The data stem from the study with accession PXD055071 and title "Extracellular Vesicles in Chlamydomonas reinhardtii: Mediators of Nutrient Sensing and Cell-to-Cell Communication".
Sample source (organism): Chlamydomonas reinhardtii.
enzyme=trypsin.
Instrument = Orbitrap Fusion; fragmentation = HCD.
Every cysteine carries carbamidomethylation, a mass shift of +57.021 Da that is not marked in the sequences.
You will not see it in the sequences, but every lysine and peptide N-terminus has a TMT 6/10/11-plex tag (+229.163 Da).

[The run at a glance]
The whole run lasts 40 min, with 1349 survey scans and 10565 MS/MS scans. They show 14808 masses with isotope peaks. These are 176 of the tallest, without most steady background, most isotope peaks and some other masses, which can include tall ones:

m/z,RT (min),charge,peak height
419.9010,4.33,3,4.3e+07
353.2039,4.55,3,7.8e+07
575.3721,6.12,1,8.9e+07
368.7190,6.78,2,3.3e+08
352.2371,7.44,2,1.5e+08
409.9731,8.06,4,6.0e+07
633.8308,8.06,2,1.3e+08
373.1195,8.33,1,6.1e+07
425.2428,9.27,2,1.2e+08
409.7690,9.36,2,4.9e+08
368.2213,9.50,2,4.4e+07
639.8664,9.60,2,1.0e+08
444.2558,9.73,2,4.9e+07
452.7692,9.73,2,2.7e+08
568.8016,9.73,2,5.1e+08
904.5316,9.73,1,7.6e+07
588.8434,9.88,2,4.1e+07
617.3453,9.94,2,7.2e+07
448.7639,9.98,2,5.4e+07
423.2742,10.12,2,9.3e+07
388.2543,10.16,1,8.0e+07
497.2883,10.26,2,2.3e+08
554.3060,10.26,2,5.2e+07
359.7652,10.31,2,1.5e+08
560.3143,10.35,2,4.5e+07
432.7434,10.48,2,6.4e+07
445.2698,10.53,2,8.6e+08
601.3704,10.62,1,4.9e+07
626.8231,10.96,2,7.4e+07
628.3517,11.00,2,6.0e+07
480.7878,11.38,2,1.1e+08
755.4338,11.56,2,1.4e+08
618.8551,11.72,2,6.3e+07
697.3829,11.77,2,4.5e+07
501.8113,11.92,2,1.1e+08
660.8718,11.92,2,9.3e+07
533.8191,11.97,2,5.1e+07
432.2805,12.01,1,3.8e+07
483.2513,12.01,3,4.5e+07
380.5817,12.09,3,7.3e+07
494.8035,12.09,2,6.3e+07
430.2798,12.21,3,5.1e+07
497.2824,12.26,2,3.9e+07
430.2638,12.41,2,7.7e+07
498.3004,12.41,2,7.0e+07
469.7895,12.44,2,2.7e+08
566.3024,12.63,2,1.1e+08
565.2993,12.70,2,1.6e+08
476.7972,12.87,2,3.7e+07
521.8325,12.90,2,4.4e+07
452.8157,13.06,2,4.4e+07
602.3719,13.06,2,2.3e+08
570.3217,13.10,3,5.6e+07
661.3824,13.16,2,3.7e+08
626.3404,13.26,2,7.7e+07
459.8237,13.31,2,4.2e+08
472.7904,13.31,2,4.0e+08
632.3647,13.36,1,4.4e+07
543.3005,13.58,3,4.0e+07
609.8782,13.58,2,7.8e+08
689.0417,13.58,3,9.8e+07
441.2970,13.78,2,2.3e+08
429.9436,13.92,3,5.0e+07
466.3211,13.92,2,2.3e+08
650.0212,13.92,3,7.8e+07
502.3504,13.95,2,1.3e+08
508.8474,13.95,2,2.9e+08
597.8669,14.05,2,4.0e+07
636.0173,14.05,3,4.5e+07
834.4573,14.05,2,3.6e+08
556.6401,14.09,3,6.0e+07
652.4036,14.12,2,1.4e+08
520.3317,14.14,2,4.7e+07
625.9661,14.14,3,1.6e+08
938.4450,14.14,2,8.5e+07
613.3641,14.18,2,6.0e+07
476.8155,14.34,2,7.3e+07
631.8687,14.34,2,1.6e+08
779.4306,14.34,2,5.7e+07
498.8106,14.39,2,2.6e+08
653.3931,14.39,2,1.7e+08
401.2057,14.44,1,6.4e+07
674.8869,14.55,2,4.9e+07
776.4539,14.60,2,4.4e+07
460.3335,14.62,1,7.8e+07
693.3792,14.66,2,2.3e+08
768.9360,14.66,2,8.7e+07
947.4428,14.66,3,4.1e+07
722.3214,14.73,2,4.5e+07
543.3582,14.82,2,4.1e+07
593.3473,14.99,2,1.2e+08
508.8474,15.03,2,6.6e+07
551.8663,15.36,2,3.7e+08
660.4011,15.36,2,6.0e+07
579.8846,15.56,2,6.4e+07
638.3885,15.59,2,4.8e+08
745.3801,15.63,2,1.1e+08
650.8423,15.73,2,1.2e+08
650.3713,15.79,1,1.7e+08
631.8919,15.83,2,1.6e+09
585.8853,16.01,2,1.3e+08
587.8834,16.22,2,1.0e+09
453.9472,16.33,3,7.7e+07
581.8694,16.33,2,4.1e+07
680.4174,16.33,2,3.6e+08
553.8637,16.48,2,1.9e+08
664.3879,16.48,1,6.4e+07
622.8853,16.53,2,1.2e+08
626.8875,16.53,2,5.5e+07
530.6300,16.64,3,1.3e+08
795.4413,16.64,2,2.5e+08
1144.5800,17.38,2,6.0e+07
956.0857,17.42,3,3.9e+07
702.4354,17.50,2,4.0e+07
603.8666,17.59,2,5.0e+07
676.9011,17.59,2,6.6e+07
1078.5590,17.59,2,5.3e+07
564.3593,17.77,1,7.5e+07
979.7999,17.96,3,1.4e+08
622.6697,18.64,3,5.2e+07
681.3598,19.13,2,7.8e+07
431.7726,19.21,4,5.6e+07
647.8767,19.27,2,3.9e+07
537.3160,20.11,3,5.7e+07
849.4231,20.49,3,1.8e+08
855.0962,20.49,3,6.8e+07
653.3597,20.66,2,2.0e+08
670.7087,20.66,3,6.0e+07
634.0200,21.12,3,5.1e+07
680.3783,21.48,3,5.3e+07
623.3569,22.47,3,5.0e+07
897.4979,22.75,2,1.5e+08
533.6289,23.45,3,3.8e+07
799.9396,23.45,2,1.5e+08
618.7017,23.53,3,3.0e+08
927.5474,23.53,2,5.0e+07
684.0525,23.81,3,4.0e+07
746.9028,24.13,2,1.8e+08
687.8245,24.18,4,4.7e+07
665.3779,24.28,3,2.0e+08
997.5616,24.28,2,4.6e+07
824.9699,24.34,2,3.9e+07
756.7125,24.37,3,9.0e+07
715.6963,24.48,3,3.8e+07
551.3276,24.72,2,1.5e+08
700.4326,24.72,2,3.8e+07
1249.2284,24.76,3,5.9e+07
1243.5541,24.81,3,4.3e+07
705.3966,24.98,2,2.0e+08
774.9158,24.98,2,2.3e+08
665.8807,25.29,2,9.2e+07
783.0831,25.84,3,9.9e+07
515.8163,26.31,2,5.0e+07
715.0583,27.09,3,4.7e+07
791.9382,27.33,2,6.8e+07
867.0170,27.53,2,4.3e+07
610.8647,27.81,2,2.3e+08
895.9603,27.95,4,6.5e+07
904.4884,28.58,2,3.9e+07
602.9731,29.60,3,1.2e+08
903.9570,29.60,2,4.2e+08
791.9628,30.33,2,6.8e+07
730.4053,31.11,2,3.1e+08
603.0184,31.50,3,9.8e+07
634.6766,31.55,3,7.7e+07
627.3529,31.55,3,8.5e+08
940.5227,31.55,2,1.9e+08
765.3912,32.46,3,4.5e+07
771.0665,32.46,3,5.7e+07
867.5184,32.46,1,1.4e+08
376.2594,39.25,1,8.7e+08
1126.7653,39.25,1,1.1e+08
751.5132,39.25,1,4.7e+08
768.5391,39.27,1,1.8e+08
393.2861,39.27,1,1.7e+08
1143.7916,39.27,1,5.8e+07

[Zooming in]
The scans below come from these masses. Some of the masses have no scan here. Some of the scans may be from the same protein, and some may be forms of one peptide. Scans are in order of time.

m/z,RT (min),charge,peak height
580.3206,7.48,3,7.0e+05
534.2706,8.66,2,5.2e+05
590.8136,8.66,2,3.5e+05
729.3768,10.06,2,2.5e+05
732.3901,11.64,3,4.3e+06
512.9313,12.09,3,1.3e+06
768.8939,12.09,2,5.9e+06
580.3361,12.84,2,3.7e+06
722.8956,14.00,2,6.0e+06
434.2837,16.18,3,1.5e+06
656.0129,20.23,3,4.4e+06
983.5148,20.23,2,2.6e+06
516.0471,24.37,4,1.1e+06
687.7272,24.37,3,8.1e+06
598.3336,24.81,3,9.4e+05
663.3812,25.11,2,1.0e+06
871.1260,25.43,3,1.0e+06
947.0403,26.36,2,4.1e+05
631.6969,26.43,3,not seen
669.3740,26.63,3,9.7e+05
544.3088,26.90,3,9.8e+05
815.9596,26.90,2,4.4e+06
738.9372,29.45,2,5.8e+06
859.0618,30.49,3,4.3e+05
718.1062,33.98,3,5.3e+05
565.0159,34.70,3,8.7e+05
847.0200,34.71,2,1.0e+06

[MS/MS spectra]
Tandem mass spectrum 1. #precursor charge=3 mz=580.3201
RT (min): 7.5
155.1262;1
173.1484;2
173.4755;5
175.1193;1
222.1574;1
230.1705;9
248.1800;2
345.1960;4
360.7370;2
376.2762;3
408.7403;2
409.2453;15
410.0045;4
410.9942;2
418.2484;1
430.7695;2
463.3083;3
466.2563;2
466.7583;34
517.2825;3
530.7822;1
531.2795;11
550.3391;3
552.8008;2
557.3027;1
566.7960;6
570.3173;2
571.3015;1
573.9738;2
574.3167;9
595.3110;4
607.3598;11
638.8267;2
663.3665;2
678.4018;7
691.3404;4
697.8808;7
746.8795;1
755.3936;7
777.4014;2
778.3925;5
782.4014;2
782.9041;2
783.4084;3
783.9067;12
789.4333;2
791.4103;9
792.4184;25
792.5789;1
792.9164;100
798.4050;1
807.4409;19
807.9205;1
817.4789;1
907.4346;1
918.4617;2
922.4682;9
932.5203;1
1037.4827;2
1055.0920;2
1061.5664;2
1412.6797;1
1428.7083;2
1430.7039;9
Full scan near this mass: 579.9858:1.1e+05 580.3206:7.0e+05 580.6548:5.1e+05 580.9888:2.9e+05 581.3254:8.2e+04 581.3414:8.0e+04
Fragment assignments:
376.2762,y1
463.3083,y2
550.3391,y3
607.3598,y4
678.4018,y5
807.4409,y6
922.4682,y7
1037.4827,y8
697.8808,y9(2+)
345.1960,b1
817.4789,b3
409.2453,b3(2+)
932.5203,b4
466.7583,b4(2+)
1061.5664,b5
531.2795,b5(2+)
566.7960,b6(2+)
595.3110,b7(2+)
638.8267,b8(2+)
789.4333,y6-H2O
574.3167,parent-H2O(3+)
230.1705,tag ion
Ranking:
#1 DKDDEAGSSK - 99%
From: Protein kinase domain-containing protein (CHLRE_12g511850v5, A0A2K3D2I5)

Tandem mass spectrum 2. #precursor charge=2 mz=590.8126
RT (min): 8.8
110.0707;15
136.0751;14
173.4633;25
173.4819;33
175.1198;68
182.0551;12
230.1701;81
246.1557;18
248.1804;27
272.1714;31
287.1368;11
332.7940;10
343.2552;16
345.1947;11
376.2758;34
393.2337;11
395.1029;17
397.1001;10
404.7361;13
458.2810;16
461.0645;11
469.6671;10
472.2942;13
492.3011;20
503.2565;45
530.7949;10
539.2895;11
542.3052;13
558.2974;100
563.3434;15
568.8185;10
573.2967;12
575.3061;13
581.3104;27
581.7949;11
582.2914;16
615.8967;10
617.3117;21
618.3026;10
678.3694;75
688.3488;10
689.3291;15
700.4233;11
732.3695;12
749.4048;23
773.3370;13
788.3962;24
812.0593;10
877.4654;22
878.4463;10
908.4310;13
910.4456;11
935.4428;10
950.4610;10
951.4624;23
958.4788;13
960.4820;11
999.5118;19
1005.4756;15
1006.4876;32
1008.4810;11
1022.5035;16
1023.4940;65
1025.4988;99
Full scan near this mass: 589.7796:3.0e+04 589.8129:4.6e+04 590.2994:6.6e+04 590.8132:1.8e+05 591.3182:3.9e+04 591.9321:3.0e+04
Fragment assignments:
175.1198,y1
503.2565,y4
689.3291,y6
788.3962,y7
393.2337,b1
492.3011,b2
563.3434,b3
678.3694,b4
749.4048,b5
877.4654,b6
1006.4876,b7
287.1368,y2-NH3
581.7949,parent-H2O(2+)
582.2914,parent-NH3(2+)
136.0751,imm Y
230.1701,tag ion
Ranking:
#1 YVADAQER - 99%
From: Uncharacterized protein (CHLRE_08g362650v5, A0A2K3DGM1)

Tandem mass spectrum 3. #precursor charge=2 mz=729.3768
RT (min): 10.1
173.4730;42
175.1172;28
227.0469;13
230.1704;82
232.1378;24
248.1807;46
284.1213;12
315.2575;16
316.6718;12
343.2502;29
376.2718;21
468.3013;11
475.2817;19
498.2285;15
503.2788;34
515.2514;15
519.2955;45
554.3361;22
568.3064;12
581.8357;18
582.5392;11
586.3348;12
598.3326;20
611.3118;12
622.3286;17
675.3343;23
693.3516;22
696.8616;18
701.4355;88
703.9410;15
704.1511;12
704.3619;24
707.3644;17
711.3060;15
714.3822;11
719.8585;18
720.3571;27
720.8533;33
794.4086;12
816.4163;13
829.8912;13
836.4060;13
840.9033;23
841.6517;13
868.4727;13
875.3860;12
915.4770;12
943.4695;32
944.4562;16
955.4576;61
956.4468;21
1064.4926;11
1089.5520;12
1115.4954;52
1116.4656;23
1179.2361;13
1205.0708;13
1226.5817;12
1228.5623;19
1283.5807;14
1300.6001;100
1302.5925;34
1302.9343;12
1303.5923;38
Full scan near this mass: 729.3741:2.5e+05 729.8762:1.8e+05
Fragment assignments:
175.1172,y1
232.1378,y2
515.2514,y5
955.4576,y9
1115.4954,y10
343.2502,b1
503.2788,b2
714.3822,b4
943.4695,b6
1226.5817,b9
498.2285,y5-NH3
315.2575,a1
475.2817,a2
915.4770,a6
720.3571,parent-H2O(2+)
720.8533,parent-NH3(2+)
284.1213,internal PGE
Ranking:
#1 LCPNTQPGEGR - 40%
#2 something unlisted - 60%
From: Golgi apparatus protein 1 (CHLRE_12g503500v5, A0A2K3D338), if the peptide is right

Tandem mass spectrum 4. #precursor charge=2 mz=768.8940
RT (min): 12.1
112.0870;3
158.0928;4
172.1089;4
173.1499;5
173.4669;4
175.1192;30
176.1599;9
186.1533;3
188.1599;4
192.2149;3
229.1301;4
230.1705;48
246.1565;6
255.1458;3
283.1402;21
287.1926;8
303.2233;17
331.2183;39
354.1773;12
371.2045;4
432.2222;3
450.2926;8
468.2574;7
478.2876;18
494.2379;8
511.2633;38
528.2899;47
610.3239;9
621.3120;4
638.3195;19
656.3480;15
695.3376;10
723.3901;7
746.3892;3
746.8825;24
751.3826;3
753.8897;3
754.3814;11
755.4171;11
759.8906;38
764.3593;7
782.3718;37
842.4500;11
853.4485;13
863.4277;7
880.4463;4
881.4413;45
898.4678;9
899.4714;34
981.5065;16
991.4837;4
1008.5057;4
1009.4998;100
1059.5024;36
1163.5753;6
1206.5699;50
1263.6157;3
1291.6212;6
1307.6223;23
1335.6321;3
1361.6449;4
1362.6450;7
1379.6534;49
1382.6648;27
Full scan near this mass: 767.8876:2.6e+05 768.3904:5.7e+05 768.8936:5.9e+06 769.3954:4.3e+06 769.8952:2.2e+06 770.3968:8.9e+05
Fragment assignments:
175.1192,y1
246.1565,y2
528.2899,y5
656.3480,y6
755.4171,y7
842.4500,y8
899.4714,y9
1059.5024,y10
1206.5699,y11
331.2183,b1
478.2876,b2
638.3195,b3
695.3376,b4
782.3718,b5
881.4413,b6
1009.4998,b7
1163.5753,b9
1291.6212,b10
158.0928,y1-NH3
229.1301,y2-NH3
511.2633,y5-NH3
764.3593,b5-H2O
863.4277,b6-H2O
991.4837,b7-H2O
303.2233,a1
450.2926,a2
610.3239,a3
754.3814,a5
853.4485,a6
981.5065,a7
759.8906,parent-H2O(2+)
283.1402,internal QPG
354.1773,internal PGQA
112.0870,imm R-NH3
230.1705,tag ion
Ranking:
#1 TFCGSVQPGQAR - 99%
From: Golgi apparatus protein 1 (CHLRE_12g503500v5, A0A2K3D338)

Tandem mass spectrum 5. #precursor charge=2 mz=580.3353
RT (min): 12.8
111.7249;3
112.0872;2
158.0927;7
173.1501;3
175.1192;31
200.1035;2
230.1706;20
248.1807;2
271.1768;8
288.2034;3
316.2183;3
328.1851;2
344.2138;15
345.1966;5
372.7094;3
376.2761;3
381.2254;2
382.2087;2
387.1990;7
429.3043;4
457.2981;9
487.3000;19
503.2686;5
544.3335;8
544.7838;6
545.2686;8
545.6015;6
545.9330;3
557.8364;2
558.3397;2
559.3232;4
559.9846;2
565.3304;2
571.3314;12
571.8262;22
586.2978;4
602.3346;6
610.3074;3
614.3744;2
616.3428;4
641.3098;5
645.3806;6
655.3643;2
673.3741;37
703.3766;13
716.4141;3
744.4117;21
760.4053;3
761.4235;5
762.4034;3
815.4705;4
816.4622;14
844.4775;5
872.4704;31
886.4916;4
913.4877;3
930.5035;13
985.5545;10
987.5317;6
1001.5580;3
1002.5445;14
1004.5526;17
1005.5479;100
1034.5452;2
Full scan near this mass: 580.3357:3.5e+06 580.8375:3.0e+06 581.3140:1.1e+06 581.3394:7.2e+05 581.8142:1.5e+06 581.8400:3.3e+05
Fragment assignments:
175.1192,y1
645.3806,y7
815.4705,y9
345.1966,b1
614.3744,b4
886.4916,b8
985.5545,b9
158.0927,y1-NH3
487.3000,a3
571.3314,parent-H2O(2+)
571.8262,parent-NH3(2+)
112.0872,imm R-NH3
230.1706,tag ion
Ranking:
#1 DGLVSAGGVR - 50%
#2 GSALDQALR - 10%
#3 something unlisted - 40%
Another sequence also explains some of the peaks.
From: Protein kinase domain-containing protein (CHLRE_13g592000v5, A0A2K3D170), if the peptide is right

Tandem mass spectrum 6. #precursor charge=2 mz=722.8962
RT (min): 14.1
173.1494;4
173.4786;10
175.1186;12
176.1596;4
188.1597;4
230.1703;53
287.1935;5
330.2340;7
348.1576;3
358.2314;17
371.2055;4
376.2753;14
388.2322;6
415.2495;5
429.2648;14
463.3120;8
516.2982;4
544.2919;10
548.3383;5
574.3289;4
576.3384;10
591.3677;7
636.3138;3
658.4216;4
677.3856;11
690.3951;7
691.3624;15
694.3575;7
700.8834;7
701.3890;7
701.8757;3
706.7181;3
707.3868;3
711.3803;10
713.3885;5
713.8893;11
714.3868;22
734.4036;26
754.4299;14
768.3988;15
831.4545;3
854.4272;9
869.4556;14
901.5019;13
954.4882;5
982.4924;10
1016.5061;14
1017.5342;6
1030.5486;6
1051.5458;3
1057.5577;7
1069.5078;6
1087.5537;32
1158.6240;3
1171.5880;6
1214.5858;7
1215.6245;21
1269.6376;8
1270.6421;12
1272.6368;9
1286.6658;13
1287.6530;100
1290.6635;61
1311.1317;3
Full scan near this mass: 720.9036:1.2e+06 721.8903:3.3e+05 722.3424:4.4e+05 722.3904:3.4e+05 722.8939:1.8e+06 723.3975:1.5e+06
Fragment assignments:
175.1186,y1
388.2322,y3
711.3803,y6
768.3988,y7
869.4556,y8
1016.5061,y9
1087.5537,y10
358.2314,b1
429.2648,b2
576.3384,b3
677.3856,b4
734.4036,b5
831.4545,b6
1057.5577,b8
1171.5880,b9
1270.6421,b10
371.2055,y3-NH3
694.3575,y6-NH3
330.2340,a1
548.3383,a3
713.8893,parent-H2O(2+)
714.3868,parent-NH3(2+)
230.1703,tag ion
Ranking:
#1 QAFTGPPENVR - 90%
From: Eukaryotic translation initiation factor 3 subunit C (CHLRE_04g217550v5, A0A2K3DTD5)

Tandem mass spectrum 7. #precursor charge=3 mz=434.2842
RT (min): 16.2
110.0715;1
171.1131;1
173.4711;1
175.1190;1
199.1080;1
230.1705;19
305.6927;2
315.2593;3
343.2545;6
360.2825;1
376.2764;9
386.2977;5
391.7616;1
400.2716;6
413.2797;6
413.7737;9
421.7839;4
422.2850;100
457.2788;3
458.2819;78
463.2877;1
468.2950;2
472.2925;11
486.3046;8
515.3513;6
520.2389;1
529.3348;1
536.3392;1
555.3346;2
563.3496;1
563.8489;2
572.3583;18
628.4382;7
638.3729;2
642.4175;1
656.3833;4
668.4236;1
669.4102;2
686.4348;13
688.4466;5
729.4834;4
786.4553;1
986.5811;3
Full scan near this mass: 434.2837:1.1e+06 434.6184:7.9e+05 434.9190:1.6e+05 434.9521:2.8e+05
Fragment assignments:
376.2764,y1
422.2850,y5(2+)
343.2545,b1
458.2819,b2
555.3346,b3
656.3833,b4
463.2877,b6(2+)
515.3513,y2-NH3
628.4382,y3-NH3
729.4834,y4-NH3
413.2797,y5-H2O(2+)
413.7737,y5-NH3(2+)
638.3729,b4-H2O
315.2593,a1
171.1131,internal PT-CO
199.1080,internal PT
468.2950,internal PTLR
230.1705,tag ion
Ranking:
#1 LDPTLRK - 80%
#2 something unlisted - 20%
From: Golgi apparatus protein 1 (CHLRE_12g503500v5, A0A2K3D338), if the peptide is right

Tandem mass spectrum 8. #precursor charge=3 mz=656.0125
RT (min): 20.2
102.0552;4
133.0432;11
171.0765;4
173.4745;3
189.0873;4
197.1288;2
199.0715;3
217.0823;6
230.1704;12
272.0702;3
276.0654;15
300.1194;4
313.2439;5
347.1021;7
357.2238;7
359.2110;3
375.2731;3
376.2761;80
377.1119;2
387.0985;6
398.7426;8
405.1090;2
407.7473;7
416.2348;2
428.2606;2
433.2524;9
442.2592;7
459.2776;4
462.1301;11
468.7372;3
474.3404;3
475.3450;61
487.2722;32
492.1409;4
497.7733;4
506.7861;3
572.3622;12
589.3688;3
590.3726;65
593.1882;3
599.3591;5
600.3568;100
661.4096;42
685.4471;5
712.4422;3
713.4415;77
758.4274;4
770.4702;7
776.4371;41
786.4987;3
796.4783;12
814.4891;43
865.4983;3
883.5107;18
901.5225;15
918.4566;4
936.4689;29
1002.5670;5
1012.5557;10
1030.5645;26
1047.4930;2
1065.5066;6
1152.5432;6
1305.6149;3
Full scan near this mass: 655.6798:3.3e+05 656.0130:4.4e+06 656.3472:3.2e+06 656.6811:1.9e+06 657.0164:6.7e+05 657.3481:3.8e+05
Fragment assignments:
376.2761,y1
475.3450,y2
590.3726,y3
661.4096,y4
776.4371,y5
936.4689,y6
468.7372,y6(2+)
1065.5066,y7
1152.5432,y8
359.2110,b1
416.2348,b2
487.2722,b3
600.3568,b4
713.4415,b5
814.4891,b6
901.5225,b7
1030.5645,b8
1305.6149,b10
572.3622,y3-H2O
758.4274,y5-H2O
918.4566,y6-H2O
1047.4930,y7-H2O
796.4783,b6-H2O
883.5107,b7-H2O
1012.5557,b8-H2O
459.2776,a3
685.4471,a5
786.4987,a6
1002.5670,a8
171.0765,internal TS-H2O
189.0873,internal TS
199.0715,internal SE-H2O
217.0823,internal SE
276.0654,internal CD
347.1021,internal CDA
377.1119,internal SEC
387.0985,internal ECD-H2O
405.1090,internal ECD
462.1301,internal CDAD
492.1409,internal SECD
102.0552,imm E
133.0432,imm C(cam)
230.1704,tag ion
Ranking:
#1 EGAILTSECDADVK - 99%
From: Golgi apparatus protein 1 (CHLRE_12g503500v5, A0A2K3D338)

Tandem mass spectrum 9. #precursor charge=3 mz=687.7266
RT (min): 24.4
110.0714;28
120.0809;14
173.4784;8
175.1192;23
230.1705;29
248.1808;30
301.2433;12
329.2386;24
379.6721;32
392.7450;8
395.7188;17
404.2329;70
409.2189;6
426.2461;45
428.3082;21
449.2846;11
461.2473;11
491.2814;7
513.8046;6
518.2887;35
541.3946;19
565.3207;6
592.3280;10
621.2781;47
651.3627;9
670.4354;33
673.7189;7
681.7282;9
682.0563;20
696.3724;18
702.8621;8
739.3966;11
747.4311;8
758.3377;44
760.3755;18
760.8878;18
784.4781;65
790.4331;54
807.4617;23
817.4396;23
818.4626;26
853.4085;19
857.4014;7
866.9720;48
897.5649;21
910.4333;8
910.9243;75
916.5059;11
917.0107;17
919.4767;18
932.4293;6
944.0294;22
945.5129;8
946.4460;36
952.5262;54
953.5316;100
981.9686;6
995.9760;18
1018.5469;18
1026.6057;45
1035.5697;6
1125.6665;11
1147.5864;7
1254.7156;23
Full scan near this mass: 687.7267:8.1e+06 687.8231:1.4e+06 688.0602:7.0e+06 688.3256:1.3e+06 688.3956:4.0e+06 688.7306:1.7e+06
Fragment assignments:
175.1192,y1
426.2461,y4
807.4617,y7
404.2329,y7(2+)
1035.5697,y9
518.2887,y9(2+)
696.3724,y12(2+)
760.8878,y13(2+)
817.4396,y14(2+)
866.9720,y15(2+)
329.2386,b1
428.3082,b2
541.3946,b3
670.4354,b4
784.4781,b5
897.5649,b6
1026.6057,b7
1125.6665,b8
1254.7156,b9
818.4626,b12(2+)
944.0294,b15(2+)
409.2189,y4-NH3
565.3207,y5-NH3
790.4331,y7-NH3
395.7188,y7-NH3(2+)
919.4767,y8-NH3
1018.5469,y9-NH3
1147.5864,y10-NH3
301.2433,a1
681.7282,parent-H2O(3+)
682.0563,parent-NH3(3+)
230.1705,tag ion
Ranking:
#1 VVLENLEVEPQRPPGR - 99%
From: Uncharacterized protein (CHLRE_08g362650v5, A0A2K3DGM1)

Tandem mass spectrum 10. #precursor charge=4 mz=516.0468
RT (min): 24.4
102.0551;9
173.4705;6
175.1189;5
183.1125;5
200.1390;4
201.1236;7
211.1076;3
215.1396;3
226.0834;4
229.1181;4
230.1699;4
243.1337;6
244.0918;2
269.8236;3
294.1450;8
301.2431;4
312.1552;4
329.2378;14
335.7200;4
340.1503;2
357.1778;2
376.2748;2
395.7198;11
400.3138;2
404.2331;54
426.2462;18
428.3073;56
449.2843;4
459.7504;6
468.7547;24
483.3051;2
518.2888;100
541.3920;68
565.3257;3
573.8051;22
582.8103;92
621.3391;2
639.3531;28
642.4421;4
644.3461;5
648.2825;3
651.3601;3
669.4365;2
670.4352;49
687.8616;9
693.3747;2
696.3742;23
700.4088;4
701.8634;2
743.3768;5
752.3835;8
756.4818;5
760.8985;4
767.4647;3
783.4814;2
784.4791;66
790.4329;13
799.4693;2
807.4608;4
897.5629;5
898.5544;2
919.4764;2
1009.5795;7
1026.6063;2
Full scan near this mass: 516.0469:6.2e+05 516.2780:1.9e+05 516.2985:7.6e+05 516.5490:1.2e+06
Same neutral mass as scan 9, in a different charge state and at about the same time. Recurring here: scan 9's b7, y1, y4, y7, y7(2+), y9(2+), y12(2+) and y13(2+).
Fragment assignments:
175.1189,y1
426.2462,y4
807.4608,y7
404.2331,y7(2+)
269.8236,y7(3+)
468.7547,y8(2+)
518.2888,y9(2+)
582.8103,y10(2+)
639.3531,y11(2+)
696.3742,y12(2+)
760.8985,y13(2+)
329.2378,b1
428.3073,b2
541.3920,b3
670.4352,b4
784.4791,b5
897.5629,b6
1026.6063,b7
565.3257,y5-NH3
693.3747,y6-NH3
790.4329,y7-NH3
395.7198,y7-NH3(2+)
919.4764,y8-NH3
459.7504,y8-H2O(2+)
573.8051,y10-H2O(2+)
687.8616,y12-NH3(2+)
752.3835,y13-NH3(2+)
1009.5795,b7-NH3
301.2431,a1
400.3138,a2
642.4421,a4
756.4818,a5
201.1236,internal EV-CO
211.1076,internal EV-H2O
215.1396,internal LE-CO
226.0834,internal EN-H2O
229.1181,internal EV
243.1337,internal LE
244.0918,internal EN
357.1778,internal LEN
102.0551,imm E
230.1699,tag ion
Ranking:
#1 VVLENLEVEPQRPPGR - 99%
From: Uncharacterized protein (CHLRE_08g362650v5, A0A2K3DGM1)

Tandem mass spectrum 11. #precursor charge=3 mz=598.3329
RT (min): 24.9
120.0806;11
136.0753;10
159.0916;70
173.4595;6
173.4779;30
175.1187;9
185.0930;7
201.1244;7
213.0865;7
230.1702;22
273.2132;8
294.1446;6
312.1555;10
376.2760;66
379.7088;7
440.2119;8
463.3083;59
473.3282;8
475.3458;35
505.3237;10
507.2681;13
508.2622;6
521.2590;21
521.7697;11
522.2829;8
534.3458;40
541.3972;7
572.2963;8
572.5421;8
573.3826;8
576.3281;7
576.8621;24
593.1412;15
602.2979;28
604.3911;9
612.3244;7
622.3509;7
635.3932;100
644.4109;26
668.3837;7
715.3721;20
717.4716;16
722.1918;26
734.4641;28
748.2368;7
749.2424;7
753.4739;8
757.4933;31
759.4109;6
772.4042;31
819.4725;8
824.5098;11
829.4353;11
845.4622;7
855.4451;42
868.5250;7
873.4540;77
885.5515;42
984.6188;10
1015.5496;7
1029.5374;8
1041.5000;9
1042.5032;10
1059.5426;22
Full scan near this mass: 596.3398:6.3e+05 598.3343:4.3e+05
Fragment assignments:
376.2760,y1
463.3083,y2
534.3458,y3
635.3932,y4
734.4641,y5
602.2979,b3
772.4042,b5
873.4540,b6
855.4451,b6-H2O
1042.5032,b7-NH3
845.4622,a6
201.1244,internal VT
159.0916,imm W
230.1702,tag ion
Ranking:
#1 DEQLGTWVTASK - 99%
From: Uncharacterized protein (CHLRE_08g362650v5, A0A2K3DGM1)

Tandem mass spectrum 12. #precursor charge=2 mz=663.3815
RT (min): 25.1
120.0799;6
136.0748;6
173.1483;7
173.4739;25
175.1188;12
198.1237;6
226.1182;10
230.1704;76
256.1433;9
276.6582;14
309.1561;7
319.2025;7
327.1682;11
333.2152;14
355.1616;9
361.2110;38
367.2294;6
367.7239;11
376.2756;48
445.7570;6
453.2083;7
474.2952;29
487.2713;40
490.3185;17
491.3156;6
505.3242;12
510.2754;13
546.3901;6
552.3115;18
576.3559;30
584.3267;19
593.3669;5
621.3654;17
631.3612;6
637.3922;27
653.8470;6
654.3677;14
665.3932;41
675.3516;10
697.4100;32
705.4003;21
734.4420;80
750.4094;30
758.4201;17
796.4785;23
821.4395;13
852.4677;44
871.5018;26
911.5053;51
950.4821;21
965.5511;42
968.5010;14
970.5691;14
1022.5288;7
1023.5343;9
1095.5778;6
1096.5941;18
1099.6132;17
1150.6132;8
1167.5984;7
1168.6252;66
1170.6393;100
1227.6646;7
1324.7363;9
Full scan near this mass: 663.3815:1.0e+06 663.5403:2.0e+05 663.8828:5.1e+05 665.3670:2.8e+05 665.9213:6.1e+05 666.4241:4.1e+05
Fragment assignments:
376.2756,y1
505.3242,y2
576.3559,y3
705.4003,y4
852.4677,y5
965.5511,y6
361.2110,b1
474.2952,b2
621.3654,b3
750.4094,b4
821.4395,b5
950.4821,b6
333.2152,a1
593.3669,a3
654.3677,parent-H2O(2+)
120.0799,imm F
230.1704,tag ion
Ranking:
#1 MLFEAEK - 90%
From: Uncharacterized protein (CHLRE_08g362650v5, A0A2K3DGM1)

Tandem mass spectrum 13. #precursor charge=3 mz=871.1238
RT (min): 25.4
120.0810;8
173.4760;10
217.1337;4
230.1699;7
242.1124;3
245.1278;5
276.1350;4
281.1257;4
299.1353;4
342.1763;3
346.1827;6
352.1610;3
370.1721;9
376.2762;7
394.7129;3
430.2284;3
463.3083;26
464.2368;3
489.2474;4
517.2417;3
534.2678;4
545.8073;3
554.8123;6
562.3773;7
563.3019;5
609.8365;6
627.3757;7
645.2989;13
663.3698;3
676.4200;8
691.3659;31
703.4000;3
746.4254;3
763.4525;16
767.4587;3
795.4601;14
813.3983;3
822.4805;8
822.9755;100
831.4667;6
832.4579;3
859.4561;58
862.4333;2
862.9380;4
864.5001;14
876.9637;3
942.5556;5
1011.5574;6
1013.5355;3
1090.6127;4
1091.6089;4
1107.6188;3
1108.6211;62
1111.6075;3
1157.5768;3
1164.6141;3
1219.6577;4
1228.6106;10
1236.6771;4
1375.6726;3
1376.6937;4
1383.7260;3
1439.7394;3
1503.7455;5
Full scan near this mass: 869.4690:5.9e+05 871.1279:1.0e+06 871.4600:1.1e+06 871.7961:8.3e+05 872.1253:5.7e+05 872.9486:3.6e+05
Fragment assignments:
376.2762,y1
463.3083,y2
562.3773,y3
676.4200,y4
763.4525,y5
864.5001,y6
1011.5574,y7
1108.6211,y8
554.8123,y8(2+)
1236.6771,y9
876.9637,y15(2+)
464.2368,b2
563.3019,b3
691.3659,b4
859.4561,b6
1013.5355,b8
1157.5768,b10
1228.6106,b11
1375.6726,b12
1503.7455,b13
746.4254,y5-NH3
1090.6127,y8-H2O
1091.6089,y8-NH3
545.8073,y8-H2O(2+)
1219.6577,y9-NH3
609.8365,y9-H2O(2+)
795.4601,b6-CH4SO
663.3698,a4
217.1337,internal PF-CO
242.1124,internal PGS
245.1278,internal PF
276.1350,internal FQ
299.1353,internal PGSG
370.1721,internal PGSGA
517.2417,internal PGSGAF
120.0810,imm F
230.1699,tag ion
Ranking:
#1 SM[Oxidation]VQPAPGSGAFQPFTSNVSK - 99%
From: Uncharacterized protein (CHLRE_08g362650v5, A0A2K3DGM1)

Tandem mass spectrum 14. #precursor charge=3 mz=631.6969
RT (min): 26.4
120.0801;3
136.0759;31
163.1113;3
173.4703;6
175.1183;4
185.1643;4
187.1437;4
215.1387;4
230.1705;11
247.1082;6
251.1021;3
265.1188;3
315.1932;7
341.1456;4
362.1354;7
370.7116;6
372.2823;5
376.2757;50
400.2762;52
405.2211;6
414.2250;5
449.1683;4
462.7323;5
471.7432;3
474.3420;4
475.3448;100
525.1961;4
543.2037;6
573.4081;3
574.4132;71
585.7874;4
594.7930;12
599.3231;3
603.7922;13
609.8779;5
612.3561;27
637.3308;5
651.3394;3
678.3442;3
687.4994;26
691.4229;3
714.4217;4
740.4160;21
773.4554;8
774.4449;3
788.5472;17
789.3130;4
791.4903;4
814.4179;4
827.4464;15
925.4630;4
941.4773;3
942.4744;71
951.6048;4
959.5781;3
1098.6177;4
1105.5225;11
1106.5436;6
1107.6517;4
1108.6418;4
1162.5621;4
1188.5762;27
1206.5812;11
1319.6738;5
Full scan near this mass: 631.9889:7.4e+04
Fragment assignments:
376.2757,y1
475.3448,y2
574.4132,y3
687.4994,y4
788.5472,y5
951.6048,y6
400.2762,b2
612.3561,b4
740.4160,b5
827.4464,b6
942.4744,b7
1206.5812,b9
1319.6738,b10
1188.5762,b9-H2O
372.2823,a2
187.1437,internal TL-CO
215.1387,internal TL
247.1082,internal YT-H2O
265.1188,internal YT
341.1456,internal PDQ
543.2037,internal PDQSD
136.0759,imm Y
230.1705,tag ion
Ranking:
#1 GIPDQSDYTLVVK - 99%
From: Golgi apparatus protein 1 (CHLRE_12g503500v5, A0A2K3D338)

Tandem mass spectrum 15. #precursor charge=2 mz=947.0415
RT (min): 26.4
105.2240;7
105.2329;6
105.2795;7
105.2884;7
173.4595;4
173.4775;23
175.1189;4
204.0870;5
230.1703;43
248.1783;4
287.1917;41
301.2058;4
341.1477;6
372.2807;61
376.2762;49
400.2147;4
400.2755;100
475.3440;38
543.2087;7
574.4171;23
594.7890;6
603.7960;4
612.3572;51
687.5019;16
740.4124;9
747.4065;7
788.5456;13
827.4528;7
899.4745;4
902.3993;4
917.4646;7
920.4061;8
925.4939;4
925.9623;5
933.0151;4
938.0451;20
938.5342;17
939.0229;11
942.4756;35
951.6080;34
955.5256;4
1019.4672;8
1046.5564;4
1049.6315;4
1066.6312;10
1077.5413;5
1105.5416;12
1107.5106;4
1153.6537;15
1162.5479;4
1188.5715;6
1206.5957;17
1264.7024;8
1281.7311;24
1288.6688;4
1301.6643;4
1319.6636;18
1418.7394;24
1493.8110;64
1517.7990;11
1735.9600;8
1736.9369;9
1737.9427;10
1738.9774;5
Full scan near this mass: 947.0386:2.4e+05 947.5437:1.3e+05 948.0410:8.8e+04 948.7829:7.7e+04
Same neutral mass as scan 14, in a different charge state and at about the same time. The peaks in common include scan 14's b9, b10, y1, y2, y3, y4, y5 and y6.
Fragment assignments:
376.2762,y1
475.3440,y2
574.4171,y3
687.5019,y4
788.5456,y5
951.6080,y6
1066.6312,y7
1153.6537,y8
1281.7311,y9
1493.8110,y11
747.4065,y11(2+)
287.1917,b1
400.2755,b2
612.3572,b4
740.4124,b5
827.4528,b6
942.4756,b7
1105.5416,b8
1206.5957,b9
1319.6636,b10
1418.7394,b11
1517.7990,b12
1264.7024,y9-NH3
1188.5715,b9-H2O
1301.6643,b10-H2O
372.2807,a2
1077.5413,a8
938.0451,parent-H2O(2+)
938.5342,parent-NH3(2+)
341.1477,internal PDQ
543.2087,internal PDQSD
230.1703,tag ion
Ranking:
#1 GIPDQSDYTLVVK - 99%
From: Golgi apparatus protein 1 (CHLRE_12g503500v5, A0A2K3D338)

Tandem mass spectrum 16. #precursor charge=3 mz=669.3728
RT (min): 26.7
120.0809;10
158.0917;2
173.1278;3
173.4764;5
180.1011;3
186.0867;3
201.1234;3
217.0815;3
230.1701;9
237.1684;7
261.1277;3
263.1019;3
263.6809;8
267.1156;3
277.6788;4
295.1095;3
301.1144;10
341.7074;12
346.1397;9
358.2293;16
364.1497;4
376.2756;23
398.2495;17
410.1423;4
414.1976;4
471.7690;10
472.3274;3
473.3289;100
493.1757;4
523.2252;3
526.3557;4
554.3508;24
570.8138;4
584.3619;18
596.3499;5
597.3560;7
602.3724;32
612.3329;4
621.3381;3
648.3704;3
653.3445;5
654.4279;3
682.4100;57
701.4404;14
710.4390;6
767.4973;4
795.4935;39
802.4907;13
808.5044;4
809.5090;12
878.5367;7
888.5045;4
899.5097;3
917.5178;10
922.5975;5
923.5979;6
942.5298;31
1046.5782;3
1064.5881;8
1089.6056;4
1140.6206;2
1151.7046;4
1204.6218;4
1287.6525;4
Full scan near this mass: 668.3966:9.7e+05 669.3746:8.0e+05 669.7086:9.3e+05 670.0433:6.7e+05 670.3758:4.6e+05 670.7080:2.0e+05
Fragment assignments:
376.2756,y1
473.3289,y2
237.1684,y2(2+)
602.3724,y3
701.4404,y4
802.4907,y5
917.5178,y6
1064.5881,y7
358.2293,b1
554.3508,b3
682.4100,b4
795.4935,b5
942.5298,b6
1089.6056,b7
1204.6218,b8
584.3619,y3-H2O
899.5097,y6-H2O
1046.5782,y7-H2O
878.5367,b6-CH4SO
1140.6206,b8-CH4SO
1287.6525,b9-H2O
526.3557,a3
767.4973,a5
173.1278,internal TV-CO
201.1234,internal TV
217.0815,internal DT
261.1277,internal LM[Oxidation]
263.1019,internal FD
267.1156,internal M[Oxidation]F-CO
295.1095,internal M[Oxidation]F
346.1397,internal FDT-H2O
364.1497,internal FDT
523.2252,internal LM[Oxidation]FD
120.0809,imm F
230.1701,tag ion
Ranking:
#1 QPVQLM[Oxidation]FDTVEPK - 99%
From: Uncharacterized protein (CHLRE_08g362650v5, A0A2K3DGM1)

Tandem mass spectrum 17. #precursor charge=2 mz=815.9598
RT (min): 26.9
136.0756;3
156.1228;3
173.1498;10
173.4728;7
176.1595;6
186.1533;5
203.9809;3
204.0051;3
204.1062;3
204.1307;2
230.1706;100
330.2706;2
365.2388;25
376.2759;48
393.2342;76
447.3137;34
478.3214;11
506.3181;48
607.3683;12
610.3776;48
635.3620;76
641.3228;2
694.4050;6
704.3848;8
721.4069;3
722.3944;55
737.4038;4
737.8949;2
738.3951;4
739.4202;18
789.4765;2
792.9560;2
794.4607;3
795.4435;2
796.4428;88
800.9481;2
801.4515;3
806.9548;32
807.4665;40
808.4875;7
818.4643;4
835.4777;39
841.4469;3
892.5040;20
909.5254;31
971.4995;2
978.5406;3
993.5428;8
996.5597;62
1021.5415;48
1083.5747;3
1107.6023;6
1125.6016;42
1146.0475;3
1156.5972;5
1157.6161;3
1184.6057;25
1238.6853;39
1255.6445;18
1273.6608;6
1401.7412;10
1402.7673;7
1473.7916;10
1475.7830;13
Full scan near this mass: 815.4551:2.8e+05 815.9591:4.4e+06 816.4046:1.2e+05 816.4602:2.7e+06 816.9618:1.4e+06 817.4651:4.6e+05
Fragment assignments:
376.2759,y1
447.3137,y2
610.3776,y3
739.4202,y4
796.4428,y5
909.5254,y6
996.5597,y7
1125.6016,y8
1238.6853,y9
393.2342,b1
506.3181,b2
635.3620,b3
722.3944,b4
835.4777,b5
892.5040,b6
1021.5415,b7
1184.6057,b8
1255.6445,b9
721.4069,y4-H2O
978.5406,y7-H2O
704.3848,b4-H2O
365.2388,a1
478.3214,a2
607.3683,a3
993.5428,a7
806.9548,parent-H2O(2+)
136.0756,imm Y
230.1706,tag ion
Ranking:
#1 YLESLGEYAK - 99%
From: Uncharacterized protein (CHLRE_08g362650v5, A0A2K3DGM1)

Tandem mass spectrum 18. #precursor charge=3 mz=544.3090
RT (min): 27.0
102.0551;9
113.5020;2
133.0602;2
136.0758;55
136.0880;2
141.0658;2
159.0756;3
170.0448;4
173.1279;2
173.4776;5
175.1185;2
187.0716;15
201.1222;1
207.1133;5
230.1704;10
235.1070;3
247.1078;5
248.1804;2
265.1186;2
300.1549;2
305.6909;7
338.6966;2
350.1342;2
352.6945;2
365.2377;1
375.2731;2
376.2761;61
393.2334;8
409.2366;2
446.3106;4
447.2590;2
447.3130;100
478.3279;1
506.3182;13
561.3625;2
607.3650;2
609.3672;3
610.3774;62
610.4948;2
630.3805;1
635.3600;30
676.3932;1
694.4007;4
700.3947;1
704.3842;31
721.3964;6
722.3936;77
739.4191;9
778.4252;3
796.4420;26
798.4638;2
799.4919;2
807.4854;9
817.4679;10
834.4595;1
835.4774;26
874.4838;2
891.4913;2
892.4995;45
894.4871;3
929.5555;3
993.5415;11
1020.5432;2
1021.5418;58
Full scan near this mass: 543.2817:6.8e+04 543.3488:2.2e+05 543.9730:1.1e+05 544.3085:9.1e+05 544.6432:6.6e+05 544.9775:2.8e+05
Same neutral mass as scan 17, in a different charge state and at about the same time. Shared peaks include scan 17's b5, b6, b7, y1, y2, y3, y4 and y5.
Fragment assignments:
376.2761,y1
447.3130,y2
610.3774,y3
305.6909,y3(2+)
739.4191,y4
796.4420,y5
393.2334,b1
506.3182,b2
635.3600,b3
722.3936,b4
835.4774,b5
892.4995,b6
1021.5418,b7
778.4252,y5-H2O
704.3842,b4-H2O
817.4679,b5-H2O
874.4838,b6-H2O
365.2377,a1
478.3279,a2
607.3650,a3
694.4007,a4
807.4854,a5
993.5415,a7
159.0756,internal GE-CO
173.1279,internal SL-CO
187.0716,internal GE
201.1222,internal SL
207.1133,internal YA-CO
235.1070,internal YA
300.1549,internal LGE
350.1342,internal GEY
102.0551,imm E
136.0758,imm Y
230.1704,tag ion
Ranking:
#1 YLESLGEYAK - 99%
From: Uncharacterized protein (CHLRE_08g362650v5, A0A2K3DGM1)

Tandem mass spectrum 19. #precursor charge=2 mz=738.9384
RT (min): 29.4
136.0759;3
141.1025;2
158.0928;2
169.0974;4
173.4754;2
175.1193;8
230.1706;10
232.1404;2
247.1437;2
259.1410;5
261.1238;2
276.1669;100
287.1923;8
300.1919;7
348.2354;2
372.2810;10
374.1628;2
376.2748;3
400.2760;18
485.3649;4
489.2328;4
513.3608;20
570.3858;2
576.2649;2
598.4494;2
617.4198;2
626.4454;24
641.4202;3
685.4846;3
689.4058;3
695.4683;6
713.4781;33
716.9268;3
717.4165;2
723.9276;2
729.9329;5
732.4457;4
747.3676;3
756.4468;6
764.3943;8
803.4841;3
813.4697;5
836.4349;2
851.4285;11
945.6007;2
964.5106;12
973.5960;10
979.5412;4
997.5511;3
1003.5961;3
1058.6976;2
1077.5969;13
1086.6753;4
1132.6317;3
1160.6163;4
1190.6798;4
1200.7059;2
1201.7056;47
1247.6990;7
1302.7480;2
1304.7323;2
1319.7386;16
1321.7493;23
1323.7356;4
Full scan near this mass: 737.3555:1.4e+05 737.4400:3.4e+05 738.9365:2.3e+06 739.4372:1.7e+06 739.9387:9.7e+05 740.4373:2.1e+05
Fragment assignments:
175.1193,y1
276.1669,y2
764.3943,y6
851.4285,y7
964.5106,y8
1077.5969,y9
1190.6798,y10
287.1923,b1
400.2760,b2
513.3608,b3
626.4454,b4
713.4781,b5
973.5960,b7
1086.6753,b8
1201.7056,b9
1302.7480,b10
158.0928,y1-NH3
259.1410,y2-NH3
747.3676,y6-NH3
695.4683,b5-H2O
372.2810,a2
485.3649,a3
598.4494,a4
685.4846,a5
945.6007,a7
729.9329,parent-H2O(2+)
261.1238,internal PY
489.2328,internal PYLD
136.0759,imm Y
230.1706,tag ion
Ranking:
#1 GIILSPYLDTR - 99%
From: Uncharacterized protein (CHLRE_08g362650v5, A0A2K3DGM1)

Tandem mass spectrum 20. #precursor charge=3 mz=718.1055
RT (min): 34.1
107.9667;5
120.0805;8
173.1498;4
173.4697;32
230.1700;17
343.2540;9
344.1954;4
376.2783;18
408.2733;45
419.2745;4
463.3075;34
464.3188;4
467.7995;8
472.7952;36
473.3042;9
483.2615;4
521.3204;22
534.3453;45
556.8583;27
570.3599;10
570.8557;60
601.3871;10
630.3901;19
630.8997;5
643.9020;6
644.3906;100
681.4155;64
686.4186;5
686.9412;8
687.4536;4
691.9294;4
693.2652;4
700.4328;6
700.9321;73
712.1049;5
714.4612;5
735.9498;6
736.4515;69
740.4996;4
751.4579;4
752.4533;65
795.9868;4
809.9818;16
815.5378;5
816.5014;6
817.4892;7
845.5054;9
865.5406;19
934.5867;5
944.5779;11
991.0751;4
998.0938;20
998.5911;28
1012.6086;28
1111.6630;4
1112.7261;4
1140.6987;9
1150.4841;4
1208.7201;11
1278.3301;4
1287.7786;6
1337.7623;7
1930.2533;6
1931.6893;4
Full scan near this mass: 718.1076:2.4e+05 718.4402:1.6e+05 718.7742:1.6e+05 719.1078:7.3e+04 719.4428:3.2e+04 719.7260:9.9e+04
Fragment assignments:
376.2783,y1
463.3075,y2
534.3453,y3
681.4155,y4
752.4533,y5
865.5406,y6
1012.6086,y7
1111.6630,y8
1208.7201,y9
1337.7623,y10
343.2540,b1
815.5378,b3
408.2733,b3(2+)
944.5779,b4
472.7952,b4(2+)
521.3204,b5(2+)
1140.6987,b6
570.8557,b6(2+)
1287.7786,b7
644.3906,b7(2+)
700.9321,b8(2+)
736.4515,b9(2+)
809.9818,b10(2+)
845.5054,b11(2+)
691.9294,b8-H2O(2+)
712.1049,parent-H2O(3+)
344.1954,internal PVF
120.0805,imm F
230.1700,tag ion
Ranking:
#1 LKDEPVFLAFASK - 99%
From: Eukaryotic translation initiation factor 3 subunit C (CHLRE_04g217550v5, A0A2K3DTD5)

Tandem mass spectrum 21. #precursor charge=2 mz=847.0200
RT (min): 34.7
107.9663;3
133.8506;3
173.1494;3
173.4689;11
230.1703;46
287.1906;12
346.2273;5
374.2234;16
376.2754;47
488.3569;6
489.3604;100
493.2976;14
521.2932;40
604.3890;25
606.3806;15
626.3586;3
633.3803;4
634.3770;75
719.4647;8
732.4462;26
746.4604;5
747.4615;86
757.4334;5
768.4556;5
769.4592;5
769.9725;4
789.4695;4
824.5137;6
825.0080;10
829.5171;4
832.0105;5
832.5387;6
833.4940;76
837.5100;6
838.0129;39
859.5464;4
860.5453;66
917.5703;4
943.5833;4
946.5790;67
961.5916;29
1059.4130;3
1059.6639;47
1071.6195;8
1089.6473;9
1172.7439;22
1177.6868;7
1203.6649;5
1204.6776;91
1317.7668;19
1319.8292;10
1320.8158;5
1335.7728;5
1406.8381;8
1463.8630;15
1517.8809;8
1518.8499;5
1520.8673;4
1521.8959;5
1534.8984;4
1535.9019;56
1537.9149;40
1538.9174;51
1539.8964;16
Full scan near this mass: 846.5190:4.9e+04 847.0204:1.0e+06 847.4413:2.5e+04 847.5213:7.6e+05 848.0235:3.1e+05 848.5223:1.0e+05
Fragment assignments:
376.2754,y1
489.3604,y2
604.3890,y3
732.4462,y4
833.4940,y5
946.5790,y6
1059.6639,y7
1172.7439,y8
1406.8381,y10
287.1906,b1
374.2234,b2
521.2932,b3
634.3770,b4
747.4615,b5
860.5453,b6
961.5916,b7
1089.6473,b8
1204.6776,b9
1317.7668,b10
943.5833,b7-H2O
346.2273,a2
493.2976,a3
606.3806,a4
719.4647,a5
838.0129,parent-H2O(2+)
230.1703,tag ion
Ranking:
#1 GSFLLLTQDLK - 99%
From: Uncharacterized protein (CHLRE_03g166050v5, A8IFC8)

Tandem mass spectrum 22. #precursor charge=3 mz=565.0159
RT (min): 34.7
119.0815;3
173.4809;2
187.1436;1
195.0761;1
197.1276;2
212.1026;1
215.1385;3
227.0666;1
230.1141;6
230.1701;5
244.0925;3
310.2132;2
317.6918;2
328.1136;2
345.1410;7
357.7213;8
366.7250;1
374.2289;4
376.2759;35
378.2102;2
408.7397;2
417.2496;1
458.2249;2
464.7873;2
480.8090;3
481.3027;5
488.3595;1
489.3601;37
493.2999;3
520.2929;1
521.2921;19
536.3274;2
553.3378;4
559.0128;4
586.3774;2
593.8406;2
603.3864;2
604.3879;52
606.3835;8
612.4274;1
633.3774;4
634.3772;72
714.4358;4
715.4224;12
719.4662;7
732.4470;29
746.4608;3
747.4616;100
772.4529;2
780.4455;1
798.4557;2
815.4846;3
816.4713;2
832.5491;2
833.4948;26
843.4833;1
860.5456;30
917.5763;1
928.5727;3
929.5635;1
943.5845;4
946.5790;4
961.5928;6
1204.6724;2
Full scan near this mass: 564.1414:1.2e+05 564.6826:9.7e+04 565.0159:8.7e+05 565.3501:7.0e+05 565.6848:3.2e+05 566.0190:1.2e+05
The same neutral mass as scan 21, at another charge and at about the same time. Shared peaks include that scan's b7, b9, y1, y2, y3, y4, y5 and y6.
Fragment assignments:
376.2759,y1
489.3601,y2
604.3879,y3
732.4470,y4
366.7250,y4(2+)
833.4948,y5
417.2496,y5(2+)
946.5790,y6
521.2921,b3
634.3772,b4
747.4616,b5
860.5456,b6
961.5928,b7
1204.6724,b9
586.3774,y3-H2O
714.4358,y4-H2O
715.4224,y4-NH3
357.7213,y4-H2O(2+)
815.4846,y5-H2O
816.4713,y5-NH3
408.7397,y5-NH3(2+)
928.5727,y6-H2O
464.7873,y6-H2O(2+)
943.5845,b7-H2O
493.2999,a3
606.3835,a4
719.4662,a5
832.5491,a6
559.0128,parent-H2O(3+)
187.1436,internal LT-CO
197.1276,internal LT-H2O
212.1026,internal TQ-H2O
215.1385,internal LT
230.1141,internal TQ
244.0925,internal QD
345.1410,internal TQD
458.2249,internal LTQD
230.1701,tag ion
Ranking:
#1 GSFLLLTQDLK - 99%
From: Uncharacterized protein (CHLRE_03g166050v5, A8IFC8)

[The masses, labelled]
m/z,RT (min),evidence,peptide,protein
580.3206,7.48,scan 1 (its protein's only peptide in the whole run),DKDDEAGSSK,Protein kinase domain-containing protein (A0A2K3D2I5) (rests on one peptide)
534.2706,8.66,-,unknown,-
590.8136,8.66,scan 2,YVADAQER,Uncharacterized protein (A0A2K3DGM1)
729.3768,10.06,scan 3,LCPNTQPGEGR (only a guess),"Golgi apparatus protein 1 (A0A2K3D338), if the peptide is right"
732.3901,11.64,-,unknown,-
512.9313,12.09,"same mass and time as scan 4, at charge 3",TFCGSVQPGQAR,Golgi apparatus protein 1 (A0A2K3D338)
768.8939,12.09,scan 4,TFCGSVQPGQAR,Golgi apparatus protein 1 (A0A2K3D338)
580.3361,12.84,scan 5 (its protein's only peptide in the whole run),DGLVSAGGVR (uncertain),"Protein kinase domain-containing protein (A0A2K3D170), if the peptide is right (rests on one peptide)"
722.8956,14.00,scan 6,QAFTGPPENVR,Eukaryotic translation initiation factor 3 subunit C (A0A2K3DTD5)
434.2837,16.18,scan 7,LDPTLRK (uncertain),"Golgi apparatus protein 1 (A0A2K3D338), if the peptide is right"
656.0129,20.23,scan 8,EGAILTSECDADVK,Golgi apparatus protein 1 (A0A2K3D338)
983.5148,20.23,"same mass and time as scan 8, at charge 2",EGAILTSECDADVK,Golgi apparatus protein 1 (A0A2K3D338)
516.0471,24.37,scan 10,VVLENLEVEPQRPPGR,Uncharacterized protein (A0A2K3DGM1)
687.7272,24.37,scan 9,VVLENLEVEPQRPPGR,Uncharacterized protein (A0A2K3DGM1)
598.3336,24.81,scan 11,DEQLGTWVTASK,Uncharacterized protein (A0A2K3DGM1)
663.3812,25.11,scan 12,MLFEAEK,Uncharacterized protein (A0A2K3DGM1)
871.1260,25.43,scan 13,SM[Oxidation]VQPAPGSGAFQPFTSNVSK,Uncharacterized protein (A0A2K3DGM1)
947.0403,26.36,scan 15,GIPDQSDYTLVVK,Golgi apparatus protein 1 (A0A2K3D338)
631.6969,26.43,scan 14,GIPDQSDYTLVVK,Golgi apparatus protein 1 (A0A2K3D338)
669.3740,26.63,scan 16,QPVQLM[Oxidation]FDTVEPK,Uncharacterized protein (A0A2K3DGM1)
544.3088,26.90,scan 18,YLESLGEYAK,Uncharacterized protein (A0A2K3DGM1)
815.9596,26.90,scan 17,YLESLGEYAK,Uncharacterized protein (A0A2K3DGM1)
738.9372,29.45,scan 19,GIILSPYLDTR,Uncharacterized protein (A0A2K3DGM1)
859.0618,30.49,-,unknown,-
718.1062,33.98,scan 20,LKDEPVFLAFASK,Eukaryotic translation initiation factor 3 subunit C (A0A2K3DTD5)
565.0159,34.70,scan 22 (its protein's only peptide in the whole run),GSFLLLTQDLK,Uncharacterized protein (A8IFC8) (rests on one peptide)
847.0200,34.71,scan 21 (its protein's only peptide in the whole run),GSFLLLTQDLK,Uncharacterized protein (A8IFC8) (rests on one peptide)

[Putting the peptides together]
- Scans 2, 9, 10, 11, 12, 13, 16, 17, 18 and 19: 8 peptides of Uncharacterized protein (CHLRE_08g362650v5, A0A2K3DGM1). These scans cover residues 174-181, 230-241, 401-416, 599-611, 681-701, 882-888, 911-920 and 1354-1364 of its 1409 residues.
- Scans 4, 8, 14 and 15: 3 peptides of Golgi apparatus protein 1 (CHLRE_12g503500v5, A0A2K3D338). These scans cover residues 628-639, 735-748 and 871-883 of its 888 residues. Scans 3 and 7 may belong here too.
- Scans 6 and 20: 2 peptides of Eukaryotic translation initiation factor 3 subunit C (CHLRE_04g217550v5, A0A2K3DTD5). These scans cover residues 390-402 and 673-683 of its 1198 residues.